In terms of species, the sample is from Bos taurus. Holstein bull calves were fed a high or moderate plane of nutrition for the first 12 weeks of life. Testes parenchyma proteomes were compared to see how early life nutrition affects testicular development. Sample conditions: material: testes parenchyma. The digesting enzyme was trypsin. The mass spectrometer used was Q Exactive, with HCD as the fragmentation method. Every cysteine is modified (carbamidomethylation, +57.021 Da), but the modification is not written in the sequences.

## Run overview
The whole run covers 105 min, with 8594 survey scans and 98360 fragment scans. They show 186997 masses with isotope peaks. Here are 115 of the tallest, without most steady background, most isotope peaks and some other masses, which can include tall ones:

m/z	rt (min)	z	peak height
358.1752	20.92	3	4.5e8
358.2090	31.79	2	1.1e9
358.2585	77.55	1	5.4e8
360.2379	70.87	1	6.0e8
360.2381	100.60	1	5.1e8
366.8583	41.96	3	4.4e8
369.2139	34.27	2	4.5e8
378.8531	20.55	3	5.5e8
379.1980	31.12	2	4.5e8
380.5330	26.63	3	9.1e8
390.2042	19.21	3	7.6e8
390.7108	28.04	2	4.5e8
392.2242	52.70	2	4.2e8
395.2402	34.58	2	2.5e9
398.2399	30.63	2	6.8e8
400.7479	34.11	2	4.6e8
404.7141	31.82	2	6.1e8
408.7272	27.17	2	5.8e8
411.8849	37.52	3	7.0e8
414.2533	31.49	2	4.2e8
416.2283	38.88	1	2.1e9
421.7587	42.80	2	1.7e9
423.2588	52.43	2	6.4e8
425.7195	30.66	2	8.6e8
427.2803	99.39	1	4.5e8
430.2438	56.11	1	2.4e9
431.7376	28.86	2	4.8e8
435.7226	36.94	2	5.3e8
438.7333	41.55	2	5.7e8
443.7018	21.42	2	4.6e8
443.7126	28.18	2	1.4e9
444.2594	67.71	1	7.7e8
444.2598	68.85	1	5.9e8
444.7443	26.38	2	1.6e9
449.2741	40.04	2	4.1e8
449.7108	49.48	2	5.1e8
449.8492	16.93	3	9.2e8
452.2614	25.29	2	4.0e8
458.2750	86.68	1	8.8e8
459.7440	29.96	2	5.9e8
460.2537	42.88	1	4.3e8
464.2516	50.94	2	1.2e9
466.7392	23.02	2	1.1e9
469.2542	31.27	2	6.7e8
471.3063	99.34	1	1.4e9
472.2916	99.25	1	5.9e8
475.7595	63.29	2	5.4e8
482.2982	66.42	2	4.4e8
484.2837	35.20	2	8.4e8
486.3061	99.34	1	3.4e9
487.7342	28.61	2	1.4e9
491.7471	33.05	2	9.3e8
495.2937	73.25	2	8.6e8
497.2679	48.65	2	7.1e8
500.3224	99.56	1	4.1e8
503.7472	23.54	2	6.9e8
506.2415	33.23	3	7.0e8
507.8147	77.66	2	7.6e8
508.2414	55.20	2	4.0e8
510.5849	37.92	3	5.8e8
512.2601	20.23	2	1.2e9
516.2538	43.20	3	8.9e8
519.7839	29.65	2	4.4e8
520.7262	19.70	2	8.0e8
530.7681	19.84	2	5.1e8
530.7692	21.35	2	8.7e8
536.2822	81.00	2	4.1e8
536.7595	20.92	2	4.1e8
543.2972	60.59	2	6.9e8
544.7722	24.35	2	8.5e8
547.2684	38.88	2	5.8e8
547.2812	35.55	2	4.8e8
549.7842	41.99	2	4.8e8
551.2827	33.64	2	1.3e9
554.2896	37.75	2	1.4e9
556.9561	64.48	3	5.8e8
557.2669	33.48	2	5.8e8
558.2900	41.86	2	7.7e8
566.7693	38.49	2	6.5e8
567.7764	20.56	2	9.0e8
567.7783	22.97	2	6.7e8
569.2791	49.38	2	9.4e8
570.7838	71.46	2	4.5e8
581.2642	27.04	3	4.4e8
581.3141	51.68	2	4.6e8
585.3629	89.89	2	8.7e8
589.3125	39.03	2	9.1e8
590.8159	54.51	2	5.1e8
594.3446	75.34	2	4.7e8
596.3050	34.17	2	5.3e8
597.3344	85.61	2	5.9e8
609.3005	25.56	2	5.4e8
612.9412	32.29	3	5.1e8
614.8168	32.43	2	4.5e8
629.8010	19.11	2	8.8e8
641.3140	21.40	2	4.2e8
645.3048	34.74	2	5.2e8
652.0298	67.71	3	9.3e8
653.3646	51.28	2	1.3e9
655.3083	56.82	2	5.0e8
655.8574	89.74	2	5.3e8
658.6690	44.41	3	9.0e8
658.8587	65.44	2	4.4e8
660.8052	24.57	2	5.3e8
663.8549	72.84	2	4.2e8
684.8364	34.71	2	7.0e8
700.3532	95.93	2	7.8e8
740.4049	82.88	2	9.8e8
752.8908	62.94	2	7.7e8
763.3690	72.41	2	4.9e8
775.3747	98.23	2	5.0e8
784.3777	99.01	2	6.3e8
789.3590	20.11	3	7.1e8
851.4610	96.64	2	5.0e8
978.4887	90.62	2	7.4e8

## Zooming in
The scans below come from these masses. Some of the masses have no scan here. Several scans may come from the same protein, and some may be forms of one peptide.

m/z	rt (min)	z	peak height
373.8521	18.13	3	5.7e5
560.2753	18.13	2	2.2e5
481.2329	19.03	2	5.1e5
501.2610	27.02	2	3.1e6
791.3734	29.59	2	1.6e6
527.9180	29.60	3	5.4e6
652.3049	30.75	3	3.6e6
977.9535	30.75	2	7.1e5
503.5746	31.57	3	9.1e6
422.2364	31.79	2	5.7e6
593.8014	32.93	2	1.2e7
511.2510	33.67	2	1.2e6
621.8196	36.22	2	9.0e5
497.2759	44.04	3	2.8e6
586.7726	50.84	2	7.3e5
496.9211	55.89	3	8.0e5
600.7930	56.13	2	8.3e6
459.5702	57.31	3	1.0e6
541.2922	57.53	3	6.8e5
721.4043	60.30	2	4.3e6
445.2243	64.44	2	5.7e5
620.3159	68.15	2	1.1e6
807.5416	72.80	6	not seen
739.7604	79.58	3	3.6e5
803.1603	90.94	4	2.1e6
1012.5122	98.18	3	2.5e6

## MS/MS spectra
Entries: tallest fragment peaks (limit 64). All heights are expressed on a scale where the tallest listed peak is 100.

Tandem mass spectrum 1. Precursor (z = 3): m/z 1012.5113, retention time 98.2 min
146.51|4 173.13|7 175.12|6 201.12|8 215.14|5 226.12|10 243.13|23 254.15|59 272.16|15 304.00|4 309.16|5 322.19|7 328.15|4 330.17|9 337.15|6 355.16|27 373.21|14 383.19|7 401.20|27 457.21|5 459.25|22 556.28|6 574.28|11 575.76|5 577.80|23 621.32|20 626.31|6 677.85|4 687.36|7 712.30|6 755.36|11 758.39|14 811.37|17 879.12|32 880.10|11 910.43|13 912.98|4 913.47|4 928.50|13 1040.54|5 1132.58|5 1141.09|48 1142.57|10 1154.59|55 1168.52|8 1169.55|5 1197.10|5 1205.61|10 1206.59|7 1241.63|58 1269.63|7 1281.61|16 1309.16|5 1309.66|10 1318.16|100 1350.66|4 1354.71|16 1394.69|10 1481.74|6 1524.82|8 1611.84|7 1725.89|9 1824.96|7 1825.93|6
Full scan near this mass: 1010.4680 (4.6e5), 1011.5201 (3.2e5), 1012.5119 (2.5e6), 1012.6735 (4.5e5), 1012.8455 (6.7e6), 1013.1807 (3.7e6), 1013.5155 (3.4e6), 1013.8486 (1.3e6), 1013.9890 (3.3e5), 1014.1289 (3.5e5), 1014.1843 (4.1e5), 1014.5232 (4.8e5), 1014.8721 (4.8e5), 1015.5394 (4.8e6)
Fragment assignments: y1 at 175.12, y2 at 322.19, y3 at 459.25, y4 at 574.28, y5 at 687.36, y6 at 758.39, y8 at 928.50, y10 at 1154.59, y10²⁺ at 577.80, y11 at 1241.63, y11²⁺ at 621.32, y12 at 1354.71, y12²⁺ at 677.85, y14 at 1524.82, y15 at 1611.84, y16 at 1725.89, y17 at 1824.96, y17²⁺ at 912.98, y21²⁺ at 1141.09, y22²⁺ at 1205.61, y24²⁺ at 1269.63, y25²⁺ at 1318.16, b3 at 272.16, b4 at 401.20, b7 at 626.31, b8 at 755.36, y22-NH3²⁺ at 1197.10, y25-H2O²⁺ at 1309.16, y25-NH3²⁺ at 1309.66, b3-H2O at 254.15, b4-H2O at 383.19, a4 at 373.21, internal-SL-CO at 173.13, internal-SL at 201.12, internal-LE-CO at 215.14, internal-PGA at 226.12, internal-LE at 243.13, internal-SLE at 330.17, internal-EPGA at 355.16, internal-PEMV at 457.21, internal-PEMVV at 556.28
Candidates, best first:
* ASLEPGAEPEMVVNSGLISPEGLAIDHFR, probability 0.99
From: Nidogen-2 (NID2, A7E306)

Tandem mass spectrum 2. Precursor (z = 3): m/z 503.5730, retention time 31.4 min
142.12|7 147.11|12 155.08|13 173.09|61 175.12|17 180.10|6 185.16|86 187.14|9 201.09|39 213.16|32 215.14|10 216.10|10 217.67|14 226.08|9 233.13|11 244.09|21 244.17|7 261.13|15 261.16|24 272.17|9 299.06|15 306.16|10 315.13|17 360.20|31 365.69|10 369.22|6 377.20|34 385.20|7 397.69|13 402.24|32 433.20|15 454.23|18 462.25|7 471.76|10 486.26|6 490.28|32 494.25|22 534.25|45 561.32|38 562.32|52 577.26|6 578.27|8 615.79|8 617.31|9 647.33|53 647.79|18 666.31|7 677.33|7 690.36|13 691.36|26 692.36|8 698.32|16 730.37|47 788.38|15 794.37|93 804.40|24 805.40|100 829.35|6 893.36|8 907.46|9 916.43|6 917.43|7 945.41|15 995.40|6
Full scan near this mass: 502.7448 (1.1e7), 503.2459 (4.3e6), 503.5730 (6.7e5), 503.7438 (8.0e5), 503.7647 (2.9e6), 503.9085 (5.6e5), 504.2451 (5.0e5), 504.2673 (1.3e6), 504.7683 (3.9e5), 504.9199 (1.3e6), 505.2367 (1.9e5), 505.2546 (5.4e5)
Fragment assignments: none made
Candidates, best first: unknown
Seems to contain ions of: AENEALAMR/2 at m/z 502.75, with y1 at 175.12, b2 at 201.09, y2 at 306.16, b3 at 315.13, y3 at 377.20, y4 at 490.28, y5 at 561.32, y6 at 690.36, y7 at 804.40

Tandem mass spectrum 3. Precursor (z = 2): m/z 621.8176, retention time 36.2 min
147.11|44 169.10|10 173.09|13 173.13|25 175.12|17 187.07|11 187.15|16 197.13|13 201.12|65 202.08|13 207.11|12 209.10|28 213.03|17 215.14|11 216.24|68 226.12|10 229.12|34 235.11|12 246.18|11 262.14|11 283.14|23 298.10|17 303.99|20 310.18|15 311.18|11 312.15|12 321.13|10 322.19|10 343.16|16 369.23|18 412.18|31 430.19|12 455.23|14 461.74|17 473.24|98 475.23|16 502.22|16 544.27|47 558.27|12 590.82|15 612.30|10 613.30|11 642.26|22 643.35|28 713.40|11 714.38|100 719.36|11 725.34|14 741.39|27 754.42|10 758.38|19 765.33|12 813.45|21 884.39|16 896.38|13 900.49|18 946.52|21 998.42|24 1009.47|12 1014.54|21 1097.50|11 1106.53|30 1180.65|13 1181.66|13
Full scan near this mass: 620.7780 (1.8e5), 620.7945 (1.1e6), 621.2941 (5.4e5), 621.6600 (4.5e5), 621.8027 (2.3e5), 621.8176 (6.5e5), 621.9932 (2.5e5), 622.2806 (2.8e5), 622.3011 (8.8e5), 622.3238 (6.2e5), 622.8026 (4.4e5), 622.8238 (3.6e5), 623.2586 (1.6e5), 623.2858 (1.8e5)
Fragment assignments: y1 at 147.11, y2 at 262.14, y4 at 473.24, y5 at 544.27, y6 at 643.35, y7 at 714.38, y8 at 813.45, y9 at 900.49, y10 at 1014.54, b2 at 229.12, b3 at 343.16, b4 at 430.19, y4-H2O at 455.23, b4-H2O at 412.18, a2 at 201.12, parent-NH3²⁺ at 613.30, internal-AP at 169.10, internal-NS at 202.08, internal-APN at 283.14
Candidates, best first:
* DINSVAVAPNDK, probability 0.99
From: Transducin beta-like protein 3 (TBL3, Q2KJJ5)

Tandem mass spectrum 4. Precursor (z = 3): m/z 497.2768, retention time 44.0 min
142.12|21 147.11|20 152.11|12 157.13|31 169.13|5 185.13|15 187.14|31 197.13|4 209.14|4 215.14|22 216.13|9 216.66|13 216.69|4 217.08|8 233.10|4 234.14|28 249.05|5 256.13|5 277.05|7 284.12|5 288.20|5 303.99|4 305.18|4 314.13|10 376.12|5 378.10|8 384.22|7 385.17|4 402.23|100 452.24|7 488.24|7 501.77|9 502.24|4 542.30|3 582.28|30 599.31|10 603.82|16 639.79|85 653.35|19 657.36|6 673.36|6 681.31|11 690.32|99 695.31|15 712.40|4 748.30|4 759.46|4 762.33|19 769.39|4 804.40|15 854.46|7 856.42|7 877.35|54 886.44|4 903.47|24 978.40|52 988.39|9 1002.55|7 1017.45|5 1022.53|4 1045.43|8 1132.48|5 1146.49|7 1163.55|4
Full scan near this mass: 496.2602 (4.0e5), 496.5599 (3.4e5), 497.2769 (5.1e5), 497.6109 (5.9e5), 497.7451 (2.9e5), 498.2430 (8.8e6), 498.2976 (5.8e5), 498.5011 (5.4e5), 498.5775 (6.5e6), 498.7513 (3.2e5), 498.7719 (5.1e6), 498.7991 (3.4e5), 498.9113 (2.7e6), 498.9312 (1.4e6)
Fragment assignments: y1 at 147.11, y8 at 854.46, y13²⁺ at 653.35, b2 at 185.13, b11 at 1022.53, a2 at 157.13
Candidates, best first:
* ALVGASHGITDLAHK, probability 0.90
From: Methyltransferase like 27 (METTL27, F1N1B0)

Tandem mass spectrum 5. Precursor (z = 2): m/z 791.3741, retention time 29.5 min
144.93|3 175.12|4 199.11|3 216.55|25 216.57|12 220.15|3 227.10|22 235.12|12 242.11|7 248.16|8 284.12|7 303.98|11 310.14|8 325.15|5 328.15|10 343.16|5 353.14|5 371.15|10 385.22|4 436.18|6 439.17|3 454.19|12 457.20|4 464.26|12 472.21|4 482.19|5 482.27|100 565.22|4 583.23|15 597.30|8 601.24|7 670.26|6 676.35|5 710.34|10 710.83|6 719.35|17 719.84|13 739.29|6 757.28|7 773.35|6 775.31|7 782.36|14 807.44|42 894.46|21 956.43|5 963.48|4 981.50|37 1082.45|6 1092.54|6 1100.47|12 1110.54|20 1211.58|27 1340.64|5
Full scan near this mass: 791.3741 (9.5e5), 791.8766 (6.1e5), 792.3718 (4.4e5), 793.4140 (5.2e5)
Fragment assignments: y2 at 248.16, y3 at 385.22, y4 at 482.27, y5 at 597.30, y7 at 807.44, y8 at 894.46, y9 at 981.50, y10 at 1110.54, y11 at 1211.58, y12 at 1340.64, y13²⁺ at 719.35, b3 at 242.11, b4 at 371.15, b5 at 472.21, b6 at 601.24, b8 at 775.31, b11 at 1100.47, y4-H2O at 464.26, y9-H2O at 963.48, y10-H2O at 1092.54, y13-H2O²⁺ at 710.34, y13-NH3²⁺ at 710.83, b4-H2O at 353.14, b5-H2O at 454.19, b6-H2O at 583.23, b7-H2O at 670.26, b8-H2O at 757.28, b11-H2O at 1082.45, a4 at 343.16, parent-H2O²⁺ at 782.36, internal-PE-CO at 199.11, internal-PE at 227.10, internal-PH at 235.12, internal-GPE at 284.12, internal-PET-H2O at 310.14, internal-PET at 328.15
Candidates, best first:
* SGPETESSPLDPHTK, probability 0.99
From: Nidogen-2 (NID2, A7E306)

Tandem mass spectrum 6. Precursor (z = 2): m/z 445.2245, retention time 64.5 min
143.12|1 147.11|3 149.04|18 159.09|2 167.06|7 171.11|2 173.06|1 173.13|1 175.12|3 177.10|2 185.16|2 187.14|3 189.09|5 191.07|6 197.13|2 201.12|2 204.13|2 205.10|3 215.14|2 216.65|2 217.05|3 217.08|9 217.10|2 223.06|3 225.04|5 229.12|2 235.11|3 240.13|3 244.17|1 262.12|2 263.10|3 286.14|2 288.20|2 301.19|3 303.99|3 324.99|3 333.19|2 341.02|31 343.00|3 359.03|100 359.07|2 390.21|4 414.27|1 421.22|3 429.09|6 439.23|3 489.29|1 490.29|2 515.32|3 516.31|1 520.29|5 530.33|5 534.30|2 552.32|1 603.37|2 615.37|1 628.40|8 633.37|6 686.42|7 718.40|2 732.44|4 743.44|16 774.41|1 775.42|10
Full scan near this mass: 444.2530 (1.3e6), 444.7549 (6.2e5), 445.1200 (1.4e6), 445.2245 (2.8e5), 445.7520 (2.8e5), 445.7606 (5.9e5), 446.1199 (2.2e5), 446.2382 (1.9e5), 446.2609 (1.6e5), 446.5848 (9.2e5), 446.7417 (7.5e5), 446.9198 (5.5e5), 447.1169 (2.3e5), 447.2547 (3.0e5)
Fragment assignments: y1 at 175.12, y3 at 390.21, y4 at 489.29, b2 at 229.12, b3 at 286.14, a2 at 201.12
Candidates, best first:
* EVGDVTNR, probability 0.40
From: protein-tyrosine-phosphatase (PTPRA, E1BPA0) (or a close relative), if the peptide is right
Further peaks fit a co-eluting peptide: FDITIGPK/2 at m/z 445.75, with y1 at 147.11, y2 at 244.17, b2 at 263.10, y3 at 301.19, y4 at 414.27, y5 at 515.32, y6 at 628.40

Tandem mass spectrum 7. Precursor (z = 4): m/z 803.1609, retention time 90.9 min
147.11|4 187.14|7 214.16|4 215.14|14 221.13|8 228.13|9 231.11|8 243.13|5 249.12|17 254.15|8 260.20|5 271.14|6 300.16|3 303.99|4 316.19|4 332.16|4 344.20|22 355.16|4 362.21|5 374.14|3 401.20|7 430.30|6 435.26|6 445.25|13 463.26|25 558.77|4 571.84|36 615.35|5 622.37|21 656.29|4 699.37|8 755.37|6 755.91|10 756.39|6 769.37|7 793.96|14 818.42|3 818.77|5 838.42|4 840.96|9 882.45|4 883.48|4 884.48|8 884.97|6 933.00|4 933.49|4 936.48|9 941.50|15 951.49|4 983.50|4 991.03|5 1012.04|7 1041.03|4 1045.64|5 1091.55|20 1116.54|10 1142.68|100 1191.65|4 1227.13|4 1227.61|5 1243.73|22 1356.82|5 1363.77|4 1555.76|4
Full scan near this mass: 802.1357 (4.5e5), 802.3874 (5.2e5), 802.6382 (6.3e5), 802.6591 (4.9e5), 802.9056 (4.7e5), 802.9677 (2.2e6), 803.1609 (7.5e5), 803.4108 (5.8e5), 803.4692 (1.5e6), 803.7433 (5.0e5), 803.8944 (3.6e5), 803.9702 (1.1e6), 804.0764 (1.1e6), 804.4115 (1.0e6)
Fragment assignments: y4 at 615.35, y9³⁺ at 362.21, y12²⁺ at 699.37, y13²⁺ at 755.91, y15²⁺ at 840.96, y16²⁺ at 884.48, y17²⁺ at 941.50, y18²⁺ at 991.03, y22²⁺ at 1227.13, y22³⁺ at 818.42, y26³⁺ at 936.48, b4 at 401.20, b8 at 755.37, y17-NH3²⁺ at 933.00, b3-H2O at 254.15
Candidates, best first:
* ASLEPGAEPEM(ox)VVNSGLISPEGLAIDHFRR at M+2, probability 0.65
* ASLEPGAEP(ox)EMVVNSGLISPEGLAIDHFRR at M+2, probability 0.15
* ASLEP(ox)GAEPEMVVNSGLISPEGLAIDHFRR at M+2, probability 0.10
Localization is not certain.
From: Nidogen-2 (NID2, A7E306)

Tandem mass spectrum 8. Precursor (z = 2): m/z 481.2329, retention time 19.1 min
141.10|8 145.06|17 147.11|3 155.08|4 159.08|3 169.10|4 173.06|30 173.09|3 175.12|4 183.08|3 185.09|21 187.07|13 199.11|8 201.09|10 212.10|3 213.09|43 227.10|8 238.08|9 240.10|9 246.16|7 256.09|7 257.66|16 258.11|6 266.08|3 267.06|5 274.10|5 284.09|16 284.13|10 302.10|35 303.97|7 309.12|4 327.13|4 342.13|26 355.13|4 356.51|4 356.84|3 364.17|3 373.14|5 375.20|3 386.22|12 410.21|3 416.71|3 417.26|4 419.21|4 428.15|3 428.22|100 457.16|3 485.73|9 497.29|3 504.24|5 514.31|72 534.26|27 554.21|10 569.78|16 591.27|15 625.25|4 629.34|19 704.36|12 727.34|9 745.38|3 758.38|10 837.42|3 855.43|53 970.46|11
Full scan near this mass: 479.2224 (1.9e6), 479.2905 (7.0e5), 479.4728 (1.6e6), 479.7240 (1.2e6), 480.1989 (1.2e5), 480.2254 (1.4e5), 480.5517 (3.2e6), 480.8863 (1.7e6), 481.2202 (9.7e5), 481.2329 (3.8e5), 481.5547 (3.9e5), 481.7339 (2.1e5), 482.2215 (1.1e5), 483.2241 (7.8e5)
Fragment assignments: y1 at 175.12, y2 at 246.16, y3 at 375.20, y4 at 504.24, y5 at 591.27, y6 at 704.36, y7²⁺ at 416.71, b2 at 258.11, b2-H2O at 240.10
Candidates, best first:
* EQLSEEAR, probability 0.90
From: DnaJ homolog subfamily B member 11 (DNAJB11, Q3ZBA6)

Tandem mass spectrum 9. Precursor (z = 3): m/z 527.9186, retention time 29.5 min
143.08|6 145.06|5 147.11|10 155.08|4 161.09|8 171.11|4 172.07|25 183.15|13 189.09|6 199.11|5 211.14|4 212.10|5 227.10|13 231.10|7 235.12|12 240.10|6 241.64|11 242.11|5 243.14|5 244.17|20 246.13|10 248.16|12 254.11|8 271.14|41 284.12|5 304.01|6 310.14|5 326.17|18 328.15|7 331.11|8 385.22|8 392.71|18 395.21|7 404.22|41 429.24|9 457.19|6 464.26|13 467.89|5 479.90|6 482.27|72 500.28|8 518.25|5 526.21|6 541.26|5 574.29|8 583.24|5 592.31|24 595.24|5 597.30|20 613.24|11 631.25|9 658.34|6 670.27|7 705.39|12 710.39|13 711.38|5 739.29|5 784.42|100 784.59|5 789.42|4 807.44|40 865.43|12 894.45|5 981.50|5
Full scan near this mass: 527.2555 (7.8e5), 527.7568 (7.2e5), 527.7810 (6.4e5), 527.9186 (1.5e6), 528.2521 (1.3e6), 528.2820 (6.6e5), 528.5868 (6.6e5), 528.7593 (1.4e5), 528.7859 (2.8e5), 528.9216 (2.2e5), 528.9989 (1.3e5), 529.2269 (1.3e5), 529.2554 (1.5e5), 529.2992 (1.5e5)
Same neutral mass as scan 5, in a different charge state and at about the same time. Shared peaks include scan 5's b3, y2, y3, y4, y5, y7 and y9.
Fragment assignments: y1 at 147.11, y2 at 248.16, y3 at 385.22, y4 at 482.27, y4²⁺ at 241.64, y5 at 597.30, y6 at 710.39, y7 at 807.44, y7²⁺ at 404.22, y9 at 981.50, y13³⁺ at 479.90, b2 at 145.06, b3 at 242.11, y4-H2O at 464.26, y7-H2O at 789.42, y7-H2O²⁺ at 395.21, b6-H2O at 583.24, b7-H2O at 670.27, internal-GPE at 284.12, internal-PET-H2O at 310.14, internal-PLD at 326.17, internal-PET at 328.15, internal-PETE at 457.19
Candidates, best first:
* SGPETESSPLDPHTK, probability 0.99
From: Nidogen-2 (NID2, A7E306)
Further peaks fit a co-eluting peptide: STCIYGGAPK/2 at m/z 527.26, with b2 at 189.09, y2 at 244.17, y5 at 429.24, y6 at 592.31, y7 at 705.39, y8 at 865.43

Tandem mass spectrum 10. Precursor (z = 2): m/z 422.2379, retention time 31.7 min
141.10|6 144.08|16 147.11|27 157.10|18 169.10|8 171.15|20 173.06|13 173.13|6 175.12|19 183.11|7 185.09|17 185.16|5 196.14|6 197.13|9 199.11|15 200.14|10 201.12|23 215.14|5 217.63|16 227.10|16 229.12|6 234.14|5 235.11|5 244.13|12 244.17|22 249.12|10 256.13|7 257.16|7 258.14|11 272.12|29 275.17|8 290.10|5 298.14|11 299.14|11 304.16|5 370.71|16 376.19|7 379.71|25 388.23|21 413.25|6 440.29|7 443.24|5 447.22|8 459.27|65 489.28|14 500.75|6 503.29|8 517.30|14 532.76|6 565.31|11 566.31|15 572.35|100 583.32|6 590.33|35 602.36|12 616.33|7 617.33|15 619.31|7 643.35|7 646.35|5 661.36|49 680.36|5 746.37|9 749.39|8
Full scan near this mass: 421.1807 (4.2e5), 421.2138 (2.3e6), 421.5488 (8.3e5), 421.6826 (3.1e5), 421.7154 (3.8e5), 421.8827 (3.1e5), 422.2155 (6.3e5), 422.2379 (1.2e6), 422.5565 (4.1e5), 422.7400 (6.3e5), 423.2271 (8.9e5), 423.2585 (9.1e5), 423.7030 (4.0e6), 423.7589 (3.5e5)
Fragment assignments: y1 at 175.12, y3 at 388.23, y4 at 459.27, y5 at 572.35, b2 at 173.06, b3 at 272.12, a3 at 244.13
Candidates, best first:
* DGVIAVNR, probability 0.99
From: Nidogen-2 (NID2, A7E306)

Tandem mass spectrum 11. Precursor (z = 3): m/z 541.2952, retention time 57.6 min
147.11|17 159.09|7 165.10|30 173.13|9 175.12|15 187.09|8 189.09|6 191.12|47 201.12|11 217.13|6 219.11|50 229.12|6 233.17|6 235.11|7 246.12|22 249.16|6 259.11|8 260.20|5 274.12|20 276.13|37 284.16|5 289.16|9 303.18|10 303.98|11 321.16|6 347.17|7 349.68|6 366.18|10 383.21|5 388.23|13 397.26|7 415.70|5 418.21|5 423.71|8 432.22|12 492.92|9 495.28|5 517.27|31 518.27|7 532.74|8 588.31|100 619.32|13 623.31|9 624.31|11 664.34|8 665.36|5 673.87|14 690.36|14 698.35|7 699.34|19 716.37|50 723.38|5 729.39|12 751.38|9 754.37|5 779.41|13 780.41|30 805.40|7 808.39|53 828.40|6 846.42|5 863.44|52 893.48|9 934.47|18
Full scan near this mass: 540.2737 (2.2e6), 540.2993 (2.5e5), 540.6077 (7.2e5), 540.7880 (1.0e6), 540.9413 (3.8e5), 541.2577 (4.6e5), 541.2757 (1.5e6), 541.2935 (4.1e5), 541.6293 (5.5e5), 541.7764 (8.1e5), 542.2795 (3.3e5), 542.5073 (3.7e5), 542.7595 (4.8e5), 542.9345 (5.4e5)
Fragment assignments: y1 at 147.11, y2 at 260.20, y3 at 397.26, y11²⁺ at 673.87, b2 at 276.13, y11-NH3²⁺ at 665.36, b2-NH3 at 259.11
Candidates, best first:
* FQDIEQTHLIHIK, probability 0.90
From: F-BAR domain only protein 2 (FCHO2, A0A3Q1NNG9)
Further peaks fit a co-eluting peptide: FAFQAEVNR/2 at m/z 541.27, with y1 at 175.12, b2 at 219.11, y2 at 289.16, b3 at 366.18, y3 at 388.23, y4 at 517.27, y5 at 588.31, y6 at 716.37, y7 at 863.44, y8 at 934.47

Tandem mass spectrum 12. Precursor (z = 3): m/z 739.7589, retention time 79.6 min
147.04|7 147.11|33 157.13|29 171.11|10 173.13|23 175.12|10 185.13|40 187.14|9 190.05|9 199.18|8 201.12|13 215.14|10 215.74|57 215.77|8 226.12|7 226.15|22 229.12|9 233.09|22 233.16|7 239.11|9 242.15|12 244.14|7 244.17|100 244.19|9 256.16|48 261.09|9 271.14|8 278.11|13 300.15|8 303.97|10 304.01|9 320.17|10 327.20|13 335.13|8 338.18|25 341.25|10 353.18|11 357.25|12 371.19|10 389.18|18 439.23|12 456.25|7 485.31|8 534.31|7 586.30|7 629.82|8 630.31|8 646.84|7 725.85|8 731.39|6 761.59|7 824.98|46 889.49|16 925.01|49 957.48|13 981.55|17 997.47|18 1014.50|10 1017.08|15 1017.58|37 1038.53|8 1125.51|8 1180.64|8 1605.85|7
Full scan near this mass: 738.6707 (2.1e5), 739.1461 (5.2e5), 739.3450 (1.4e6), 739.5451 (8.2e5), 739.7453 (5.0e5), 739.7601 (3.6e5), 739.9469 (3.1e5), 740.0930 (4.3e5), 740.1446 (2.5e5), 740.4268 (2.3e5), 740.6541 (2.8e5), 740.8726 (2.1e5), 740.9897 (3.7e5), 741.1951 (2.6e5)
Fragment assignments: y1 at 147.11, y2 at 244.17, y3 at 357.25, y4 at 485.31, y15²⁺ at 824.98, y16²⁺ at 889.49, y17²⁺ at 925.01, y18²⁺ at 981.55, y19²⁺ at 1017.08, b2 at 185.13, b3 at 256.16, y2-H2O at 226.15, y6-H2O²⁺ at 320.17, a2 at 157.13, internal-LG at 171.11, internal-VE-CO at 201.12, internal-VE at 229.12, internal-QI at 242.15, internal-AAIA at 327.20
Candidates, best first:
* LAAIAEPGVERQVLLGDQIPK, probability 0.90
From: Proteasome subunit beta type-6 (PSMB6, Q3MHN0)

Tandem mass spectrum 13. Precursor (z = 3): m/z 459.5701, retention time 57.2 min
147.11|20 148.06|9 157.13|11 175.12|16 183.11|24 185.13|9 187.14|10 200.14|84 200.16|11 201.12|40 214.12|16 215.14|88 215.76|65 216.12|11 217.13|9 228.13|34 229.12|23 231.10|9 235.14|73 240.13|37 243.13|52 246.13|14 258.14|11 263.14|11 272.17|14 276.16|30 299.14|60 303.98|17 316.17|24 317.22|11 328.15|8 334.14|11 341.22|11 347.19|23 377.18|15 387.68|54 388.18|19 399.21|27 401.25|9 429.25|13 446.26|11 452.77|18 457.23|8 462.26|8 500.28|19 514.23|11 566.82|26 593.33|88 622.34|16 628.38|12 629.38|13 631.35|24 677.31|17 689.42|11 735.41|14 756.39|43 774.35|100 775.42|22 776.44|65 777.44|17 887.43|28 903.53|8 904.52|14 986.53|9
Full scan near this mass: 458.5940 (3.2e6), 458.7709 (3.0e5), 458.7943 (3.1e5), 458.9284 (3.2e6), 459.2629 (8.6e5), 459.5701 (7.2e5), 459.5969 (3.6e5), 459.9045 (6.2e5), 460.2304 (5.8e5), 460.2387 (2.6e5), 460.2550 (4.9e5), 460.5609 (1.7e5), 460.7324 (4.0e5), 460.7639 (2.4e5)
Fragment assignments: y1 at 175.12, y3 at 399.21, y4 at 514.23, y5 at 677.31, y6 at 774.35, y6²⁺ at 387.68, y7 at 887.43, b2 at 263.14, b3 at 377.18, a2 at 235.14, internal-NIL at 341.22
Candidates, best first:
* YVNILPYDHSR, probability 0.99
From: protein-tyrosine-phosphatase (PTPRA, E1BPA0)

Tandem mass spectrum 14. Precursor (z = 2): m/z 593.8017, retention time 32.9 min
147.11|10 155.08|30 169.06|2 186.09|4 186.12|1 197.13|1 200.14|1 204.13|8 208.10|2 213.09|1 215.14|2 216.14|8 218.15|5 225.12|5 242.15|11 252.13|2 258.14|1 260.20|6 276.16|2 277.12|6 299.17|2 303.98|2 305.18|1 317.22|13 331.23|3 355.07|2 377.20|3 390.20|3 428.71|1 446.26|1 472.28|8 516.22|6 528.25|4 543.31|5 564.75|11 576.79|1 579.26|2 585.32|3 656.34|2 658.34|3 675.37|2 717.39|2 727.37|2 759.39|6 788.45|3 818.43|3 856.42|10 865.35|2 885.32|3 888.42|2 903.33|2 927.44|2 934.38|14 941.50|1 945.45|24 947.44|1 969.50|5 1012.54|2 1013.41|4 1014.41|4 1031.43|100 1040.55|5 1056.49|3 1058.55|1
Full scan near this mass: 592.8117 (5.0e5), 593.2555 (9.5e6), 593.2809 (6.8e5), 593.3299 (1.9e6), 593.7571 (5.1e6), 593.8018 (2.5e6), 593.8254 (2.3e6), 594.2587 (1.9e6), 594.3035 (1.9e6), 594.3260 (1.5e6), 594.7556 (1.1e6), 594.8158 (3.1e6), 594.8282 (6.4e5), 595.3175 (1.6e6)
Fragment assignments: y1 at 147.11, y2 at 260.20, y4 at 472.28, y5 at 543.31, y6 at 658.34, y7 at 759.39, y9 at 945.45, b2 at 242.15, b3 at 299.17, y9-H2O at 927.44, y10-NH3 at 1056.49, y10-H2O²⁺ at 528.25, b2-NH3 at 225.12
Candidates, best first:
* LQGETDAPDLK, probability 0.99
From: Nidogen-2 (NID2, A7E306)

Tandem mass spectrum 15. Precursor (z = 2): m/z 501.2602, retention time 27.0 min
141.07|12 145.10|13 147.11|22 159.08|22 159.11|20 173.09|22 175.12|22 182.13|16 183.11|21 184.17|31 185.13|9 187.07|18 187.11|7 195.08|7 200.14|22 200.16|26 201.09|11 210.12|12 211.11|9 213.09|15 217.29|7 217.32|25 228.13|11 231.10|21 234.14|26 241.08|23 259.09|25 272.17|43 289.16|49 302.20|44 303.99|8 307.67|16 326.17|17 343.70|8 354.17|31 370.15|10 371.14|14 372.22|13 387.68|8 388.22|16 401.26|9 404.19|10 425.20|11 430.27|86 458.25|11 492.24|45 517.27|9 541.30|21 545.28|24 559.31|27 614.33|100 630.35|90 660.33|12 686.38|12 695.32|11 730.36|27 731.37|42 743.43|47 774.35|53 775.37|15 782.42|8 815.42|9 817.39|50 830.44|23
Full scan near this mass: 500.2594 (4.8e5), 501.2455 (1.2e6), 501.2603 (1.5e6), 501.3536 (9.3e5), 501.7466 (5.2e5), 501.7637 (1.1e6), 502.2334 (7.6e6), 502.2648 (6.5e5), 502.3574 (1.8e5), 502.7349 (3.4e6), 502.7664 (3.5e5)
Fragment assignments: y1 at 147.11, y2 at 234.14, y4 at 430.27, y5 at 559.31, y6 at 630.35, y7 at 743.43, y7²⁺ at 372.22, b2 at 259.09, y5-H2O at 541.30, b2-H2O at 241.08, b3-H2O at 354.17, b4-H2O at 425.20, a2 at 231.10, internal-EPV at 326.17
Candidates, best first:
* EEIAEPVSK, probability 0.99
From: FAS-associated factor 1 (FAF1, Q29RM7)
Further peaks fit a co-eluting peptide: GESGQSWPR/2 at m/z 502.23, with y1 at 175.12, b2 at 187.07, y2 at 272.17, y3 at 458.25, y4 at 545.28, y6 at 730.36, y7 at 817.39

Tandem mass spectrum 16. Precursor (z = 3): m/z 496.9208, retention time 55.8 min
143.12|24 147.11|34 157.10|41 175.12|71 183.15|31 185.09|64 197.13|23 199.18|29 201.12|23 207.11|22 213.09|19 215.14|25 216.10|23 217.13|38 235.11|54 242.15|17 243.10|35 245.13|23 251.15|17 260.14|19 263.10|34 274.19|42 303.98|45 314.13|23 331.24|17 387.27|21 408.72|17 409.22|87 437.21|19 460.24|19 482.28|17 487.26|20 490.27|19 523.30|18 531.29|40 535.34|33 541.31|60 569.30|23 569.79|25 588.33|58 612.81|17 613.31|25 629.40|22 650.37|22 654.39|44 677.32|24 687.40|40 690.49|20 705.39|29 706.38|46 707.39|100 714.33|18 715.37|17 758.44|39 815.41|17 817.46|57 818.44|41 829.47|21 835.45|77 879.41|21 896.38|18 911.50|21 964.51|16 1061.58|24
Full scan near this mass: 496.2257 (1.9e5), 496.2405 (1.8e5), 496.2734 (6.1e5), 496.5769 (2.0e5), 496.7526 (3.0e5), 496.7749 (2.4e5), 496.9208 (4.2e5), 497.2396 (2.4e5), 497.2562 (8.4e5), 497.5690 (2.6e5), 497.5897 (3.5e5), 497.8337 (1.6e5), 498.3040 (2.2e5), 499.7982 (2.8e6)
Fragment assignments: y1 at 147.11, y5 at 541.31, y6 at 654.39, y7 at 817.46, y9 at 1061.58, y9²⁺ at 531.29, b2 at 213.09, y5-H2O at 523.30, a2 at 185.09
Candidates, best first:
* DPSQPFYLGHTVK, probability 0.99
From: C1GALT1-specific chaperone 1 (C1GALT1C1, Q3SX46)

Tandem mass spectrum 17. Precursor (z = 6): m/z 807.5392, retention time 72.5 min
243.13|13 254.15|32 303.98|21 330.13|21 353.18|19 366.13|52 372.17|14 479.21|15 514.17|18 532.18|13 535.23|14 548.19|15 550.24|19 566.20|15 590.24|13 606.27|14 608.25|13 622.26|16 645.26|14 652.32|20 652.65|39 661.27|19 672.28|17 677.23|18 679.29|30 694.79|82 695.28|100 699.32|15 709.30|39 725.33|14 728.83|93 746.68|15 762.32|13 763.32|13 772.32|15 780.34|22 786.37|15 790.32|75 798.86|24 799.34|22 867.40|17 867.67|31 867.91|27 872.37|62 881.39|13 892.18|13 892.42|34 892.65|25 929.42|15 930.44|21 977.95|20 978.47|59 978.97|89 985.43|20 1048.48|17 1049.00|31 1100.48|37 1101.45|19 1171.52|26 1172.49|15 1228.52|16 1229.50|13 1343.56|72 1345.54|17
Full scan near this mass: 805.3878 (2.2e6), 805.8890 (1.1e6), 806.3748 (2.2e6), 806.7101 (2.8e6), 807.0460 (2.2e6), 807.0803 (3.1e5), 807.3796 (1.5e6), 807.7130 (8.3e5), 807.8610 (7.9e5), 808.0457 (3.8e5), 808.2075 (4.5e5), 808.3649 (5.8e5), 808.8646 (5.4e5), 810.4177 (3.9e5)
Fragment assignments: none made
Candidates, best first: no confident match

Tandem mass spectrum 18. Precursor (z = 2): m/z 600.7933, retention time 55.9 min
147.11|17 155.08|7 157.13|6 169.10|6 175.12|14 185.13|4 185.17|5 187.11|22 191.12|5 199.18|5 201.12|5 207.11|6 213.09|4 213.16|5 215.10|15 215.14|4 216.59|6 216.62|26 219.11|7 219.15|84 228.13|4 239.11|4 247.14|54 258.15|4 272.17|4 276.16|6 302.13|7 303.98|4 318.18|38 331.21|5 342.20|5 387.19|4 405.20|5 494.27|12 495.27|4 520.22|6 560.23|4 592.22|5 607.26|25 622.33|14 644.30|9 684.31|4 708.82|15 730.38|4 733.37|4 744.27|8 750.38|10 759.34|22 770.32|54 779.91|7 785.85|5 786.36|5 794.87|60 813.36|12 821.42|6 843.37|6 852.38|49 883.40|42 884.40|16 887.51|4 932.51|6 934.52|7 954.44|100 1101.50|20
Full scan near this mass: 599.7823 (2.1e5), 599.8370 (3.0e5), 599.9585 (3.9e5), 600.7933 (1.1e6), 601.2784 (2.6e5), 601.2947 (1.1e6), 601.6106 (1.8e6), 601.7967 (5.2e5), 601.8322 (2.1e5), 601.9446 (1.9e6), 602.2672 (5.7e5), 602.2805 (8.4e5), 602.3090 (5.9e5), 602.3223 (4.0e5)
Fragment assignments: y1 at 147.11, y2 at 276.16, y3 at 405.20, y4 at 520.22, y5 at 607.26, y6 at 770.32, y7 at 883.40, y8 at 954.44, y9 at 1101.50, b2 at 247.14, b3 at 318.18, y2-H2O at 258.15, y3-H2O at 387.19, a2 at 219.15, internal-AL-CO at 157.13, internal-AL at 185.13, internal-FA-CO at 191.12, internal-FA at 219.11
Candidates, best first:
* VFALYSDEEK, probability 0.99
From: Nidogen-2 (NID2, A7E306)

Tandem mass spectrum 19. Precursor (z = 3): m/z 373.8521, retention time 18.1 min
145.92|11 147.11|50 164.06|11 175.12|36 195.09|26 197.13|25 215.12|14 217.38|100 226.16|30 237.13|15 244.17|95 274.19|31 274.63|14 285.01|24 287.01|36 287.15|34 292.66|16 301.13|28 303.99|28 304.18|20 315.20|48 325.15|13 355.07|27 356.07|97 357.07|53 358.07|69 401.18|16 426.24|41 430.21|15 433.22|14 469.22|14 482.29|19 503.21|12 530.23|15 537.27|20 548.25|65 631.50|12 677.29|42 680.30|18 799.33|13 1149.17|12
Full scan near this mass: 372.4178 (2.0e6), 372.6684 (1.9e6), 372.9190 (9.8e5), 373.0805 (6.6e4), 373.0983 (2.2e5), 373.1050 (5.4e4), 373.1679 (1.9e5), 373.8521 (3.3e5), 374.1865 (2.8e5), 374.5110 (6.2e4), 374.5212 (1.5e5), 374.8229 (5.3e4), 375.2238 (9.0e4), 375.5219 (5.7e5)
Fragment assignments: y1 at 147.11, y2 at 244.17, y3 at 315.20, b2 at 304.18, b3 at 433.22, b4 at 548.25, b4²⁺ at 274.63, b5 at 677.29, y2-H2O at 226.16, y4-NH3 at 426.24, y7-NH3 at 799.33, b2-NH3 at 287.15, b4-H2O at 530.23, internal-RED at 401.18
Candidates, best first:
* FREDEQAPK, probability 0.99
From: Protein CASC3 (CASC3, A5D7H5)

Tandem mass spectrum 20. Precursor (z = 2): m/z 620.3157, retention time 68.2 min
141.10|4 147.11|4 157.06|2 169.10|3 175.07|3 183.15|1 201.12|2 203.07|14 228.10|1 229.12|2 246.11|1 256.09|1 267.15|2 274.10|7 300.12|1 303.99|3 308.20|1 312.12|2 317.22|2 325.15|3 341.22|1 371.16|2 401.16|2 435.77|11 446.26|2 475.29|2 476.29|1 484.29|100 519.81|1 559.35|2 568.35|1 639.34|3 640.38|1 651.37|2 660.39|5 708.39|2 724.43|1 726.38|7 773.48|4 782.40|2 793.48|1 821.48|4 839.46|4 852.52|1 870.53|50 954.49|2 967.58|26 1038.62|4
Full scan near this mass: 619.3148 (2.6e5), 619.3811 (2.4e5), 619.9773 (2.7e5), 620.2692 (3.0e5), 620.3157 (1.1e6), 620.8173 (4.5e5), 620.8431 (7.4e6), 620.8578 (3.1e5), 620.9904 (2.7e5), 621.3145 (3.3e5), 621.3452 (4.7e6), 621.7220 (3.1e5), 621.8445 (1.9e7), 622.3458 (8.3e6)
Fragment assignments: y4 at 476.29, y5 at 639.34, y6 at 726.38, y7 at 839.46, y8 at 954.49, b4 at 401.16
Candidates, best first:
* GDLDISYITSR, probability 0.90
From: Cyclin-G-associated kinase (GAK, F1MIB2)

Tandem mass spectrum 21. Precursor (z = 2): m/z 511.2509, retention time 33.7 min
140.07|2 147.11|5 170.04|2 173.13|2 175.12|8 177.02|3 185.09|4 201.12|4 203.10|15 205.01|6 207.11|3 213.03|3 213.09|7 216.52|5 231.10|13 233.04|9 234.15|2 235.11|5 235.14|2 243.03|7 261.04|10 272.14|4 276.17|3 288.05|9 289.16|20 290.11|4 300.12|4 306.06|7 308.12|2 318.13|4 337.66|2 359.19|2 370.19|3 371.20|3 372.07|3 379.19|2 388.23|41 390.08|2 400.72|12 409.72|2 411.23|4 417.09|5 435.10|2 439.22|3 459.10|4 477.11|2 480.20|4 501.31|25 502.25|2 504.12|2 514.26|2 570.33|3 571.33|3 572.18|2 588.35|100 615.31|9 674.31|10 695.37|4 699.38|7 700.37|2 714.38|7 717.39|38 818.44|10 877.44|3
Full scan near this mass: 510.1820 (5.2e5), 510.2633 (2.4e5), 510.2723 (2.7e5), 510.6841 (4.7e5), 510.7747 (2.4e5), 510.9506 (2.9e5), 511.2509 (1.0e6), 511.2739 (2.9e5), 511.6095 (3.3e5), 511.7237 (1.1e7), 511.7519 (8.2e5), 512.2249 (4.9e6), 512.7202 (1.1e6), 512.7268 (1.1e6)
Fragment assignments: y1 at 175.12, y2 at 276.17, y6 at 674.31, y6²⁺ at 337.66, b2 at 235.11, a2 at 207.11, parent-H2O²⁺ at 502.25
Candidates, best first:
* YAIPADDTR, probability 0.90
From: Cyclin-G-associated kinase (GAK, F1MIB2)

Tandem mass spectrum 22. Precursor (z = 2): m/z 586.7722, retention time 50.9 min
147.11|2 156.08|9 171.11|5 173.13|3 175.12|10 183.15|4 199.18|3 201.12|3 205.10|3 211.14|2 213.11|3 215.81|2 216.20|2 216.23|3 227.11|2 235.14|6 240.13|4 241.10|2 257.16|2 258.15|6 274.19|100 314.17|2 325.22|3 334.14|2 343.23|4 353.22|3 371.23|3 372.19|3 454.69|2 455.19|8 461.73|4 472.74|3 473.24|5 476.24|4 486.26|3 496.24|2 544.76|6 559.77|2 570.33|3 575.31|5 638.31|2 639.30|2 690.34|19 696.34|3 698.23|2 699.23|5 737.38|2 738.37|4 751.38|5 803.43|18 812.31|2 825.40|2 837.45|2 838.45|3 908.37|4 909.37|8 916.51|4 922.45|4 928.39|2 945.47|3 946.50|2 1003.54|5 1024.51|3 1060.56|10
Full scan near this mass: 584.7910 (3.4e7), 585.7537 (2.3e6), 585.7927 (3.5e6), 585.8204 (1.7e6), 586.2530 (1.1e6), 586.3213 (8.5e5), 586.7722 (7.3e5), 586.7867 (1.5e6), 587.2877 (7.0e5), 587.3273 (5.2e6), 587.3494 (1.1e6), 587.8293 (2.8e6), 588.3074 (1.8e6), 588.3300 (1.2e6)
Fragment assignments: y1 at 175.12, y5 at 696.34, y6 at 825.40, y7 at 922.45, y7²⁺ at 461.73, y8-H2O²⁺ at 496.24
Candidates, best first:
* YSPENFPYR, probability 0.90
From: Tubulin-specific chaperone cofactor E-like protein (TBCEL, F1MCE2)
Further peaks fit a co-eluting peptide: IGSLIDVNQSK/2 at m/z 587.33, with y1 at 147.11, b2 at 171.11, b3 at 258.15, b4 at 371.23, y4 at 476.24, y5 at 575.31, y6 at 690.34, y7 at 803.43, y8 at 916.51, y9 at 1003.54, y10 at 1060.56

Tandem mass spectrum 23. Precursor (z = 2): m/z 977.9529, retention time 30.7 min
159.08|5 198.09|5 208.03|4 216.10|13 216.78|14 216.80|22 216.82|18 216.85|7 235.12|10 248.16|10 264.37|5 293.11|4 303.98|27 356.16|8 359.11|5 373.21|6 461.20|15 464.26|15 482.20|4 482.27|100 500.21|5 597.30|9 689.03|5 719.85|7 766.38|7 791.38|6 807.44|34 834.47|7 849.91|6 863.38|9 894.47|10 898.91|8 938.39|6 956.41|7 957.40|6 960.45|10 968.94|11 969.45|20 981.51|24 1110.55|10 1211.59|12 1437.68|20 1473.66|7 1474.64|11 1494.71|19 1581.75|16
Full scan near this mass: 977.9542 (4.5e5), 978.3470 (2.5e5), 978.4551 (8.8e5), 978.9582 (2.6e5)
Against scan 9, the neutral mass is about 373.16 Da heavier. Recurring here: that scan's y2, y4, y5, y7 and y9.
Fragment assignments: y2 at 248.16, y4 at 482.27, y5 at 597.30, y7 at 807.44, y8 at 894.47, y9 at 981.51, y10 at 1110.55, y11 at 1211.59, y13 at 1437.68, y14 at 1494.71, y15 at 1581.75, y15²⁺ at 791.38, y17²⁺ at 898.91, b2 at 159.08, b5 at 461.20, b15 at 1473.66, y4-H2O at 464.26, b4-H2O at 356.16, b6-H2O at 500.21, b10-H2O at 956.41, parent-H2O²⁺ at 968.94, parent-NH3²⁺ at 969.45, internal-SQ-H2O at 198.09, internal-SQ at 216.10, internal-PH at 235.12
Candidates, best first:
* SASQSGPETESSPLDPHTK, probability 0.99
From: Nidogen-2 (NID2, A7E306)

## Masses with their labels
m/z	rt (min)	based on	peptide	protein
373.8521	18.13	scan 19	FREDEQAPK	CASC3
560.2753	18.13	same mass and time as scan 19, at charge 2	FREDEQAPK	CASC3
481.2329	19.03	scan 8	EQLSEEAR	DNAJB11
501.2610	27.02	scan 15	EEIAEPVSK	FAF1
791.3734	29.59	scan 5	SGPETESSPLDPHTK	NID2
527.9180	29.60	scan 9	SGPETESSPLDPHTK	NID2
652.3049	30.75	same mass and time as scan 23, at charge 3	SASQSGPETESSPLDPHTK	NID2
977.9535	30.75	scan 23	SASQSGPETESSPLDPHTK	NID2
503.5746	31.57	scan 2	no label	-
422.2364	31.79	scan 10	DGVIAVNR	NID2
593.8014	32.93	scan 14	LQGETDAPDLK	NID2
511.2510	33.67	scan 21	YAIPADDTR	GAK
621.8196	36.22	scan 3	DINSVAVAPNDK	TBL3
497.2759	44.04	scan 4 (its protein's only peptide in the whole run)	ALVGASHGITDLAHK	METTL27 (rests on one peptide)
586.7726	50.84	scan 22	YSPENFPYR	TBCEL
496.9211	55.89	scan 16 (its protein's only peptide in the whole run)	DPSQPFYLGHTVK	C1GALT1C1 (rests on one peptide)
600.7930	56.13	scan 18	VFALYSDEEK	NID2
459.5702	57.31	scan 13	YVNILPYDHSR	PTPRA
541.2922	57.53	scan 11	FQDIEQTHLIHIK	FCHO2
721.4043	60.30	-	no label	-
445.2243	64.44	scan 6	EVGDVTNR (only a guess)	PTPRA (or a close relative), if the peptide is right
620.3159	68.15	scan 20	GDLDISYITSR	GAK
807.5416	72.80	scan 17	no label	-
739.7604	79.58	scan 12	LAAIAEPGVERQVLLGDQIPK	PSMB6
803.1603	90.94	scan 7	ASLEPGAEPEM(ox)VVNSGLISPEGLAIDHFRR at M+2 (site uncertain)	NID2
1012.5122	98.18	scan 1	ASLEPGAEPEMVVNSGLISPEGLAIDHFR	NID2

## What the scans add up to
- Scans 1, 5, 7, 9, 10, 14, 18 and 23: 7 peptides of Nidogen-2 (NID2, A7E306). These scans cover residues 366-384, 388-398, 738-747, 1100-1129 and 1267-1274 of its 1305 residues.
- Scans 20 and 21: 2 peptides of Cyclin-G-associated kinase (GAK, F1MIB2). These scans cover residues 276-284 and 395-405 of its 1268 residues.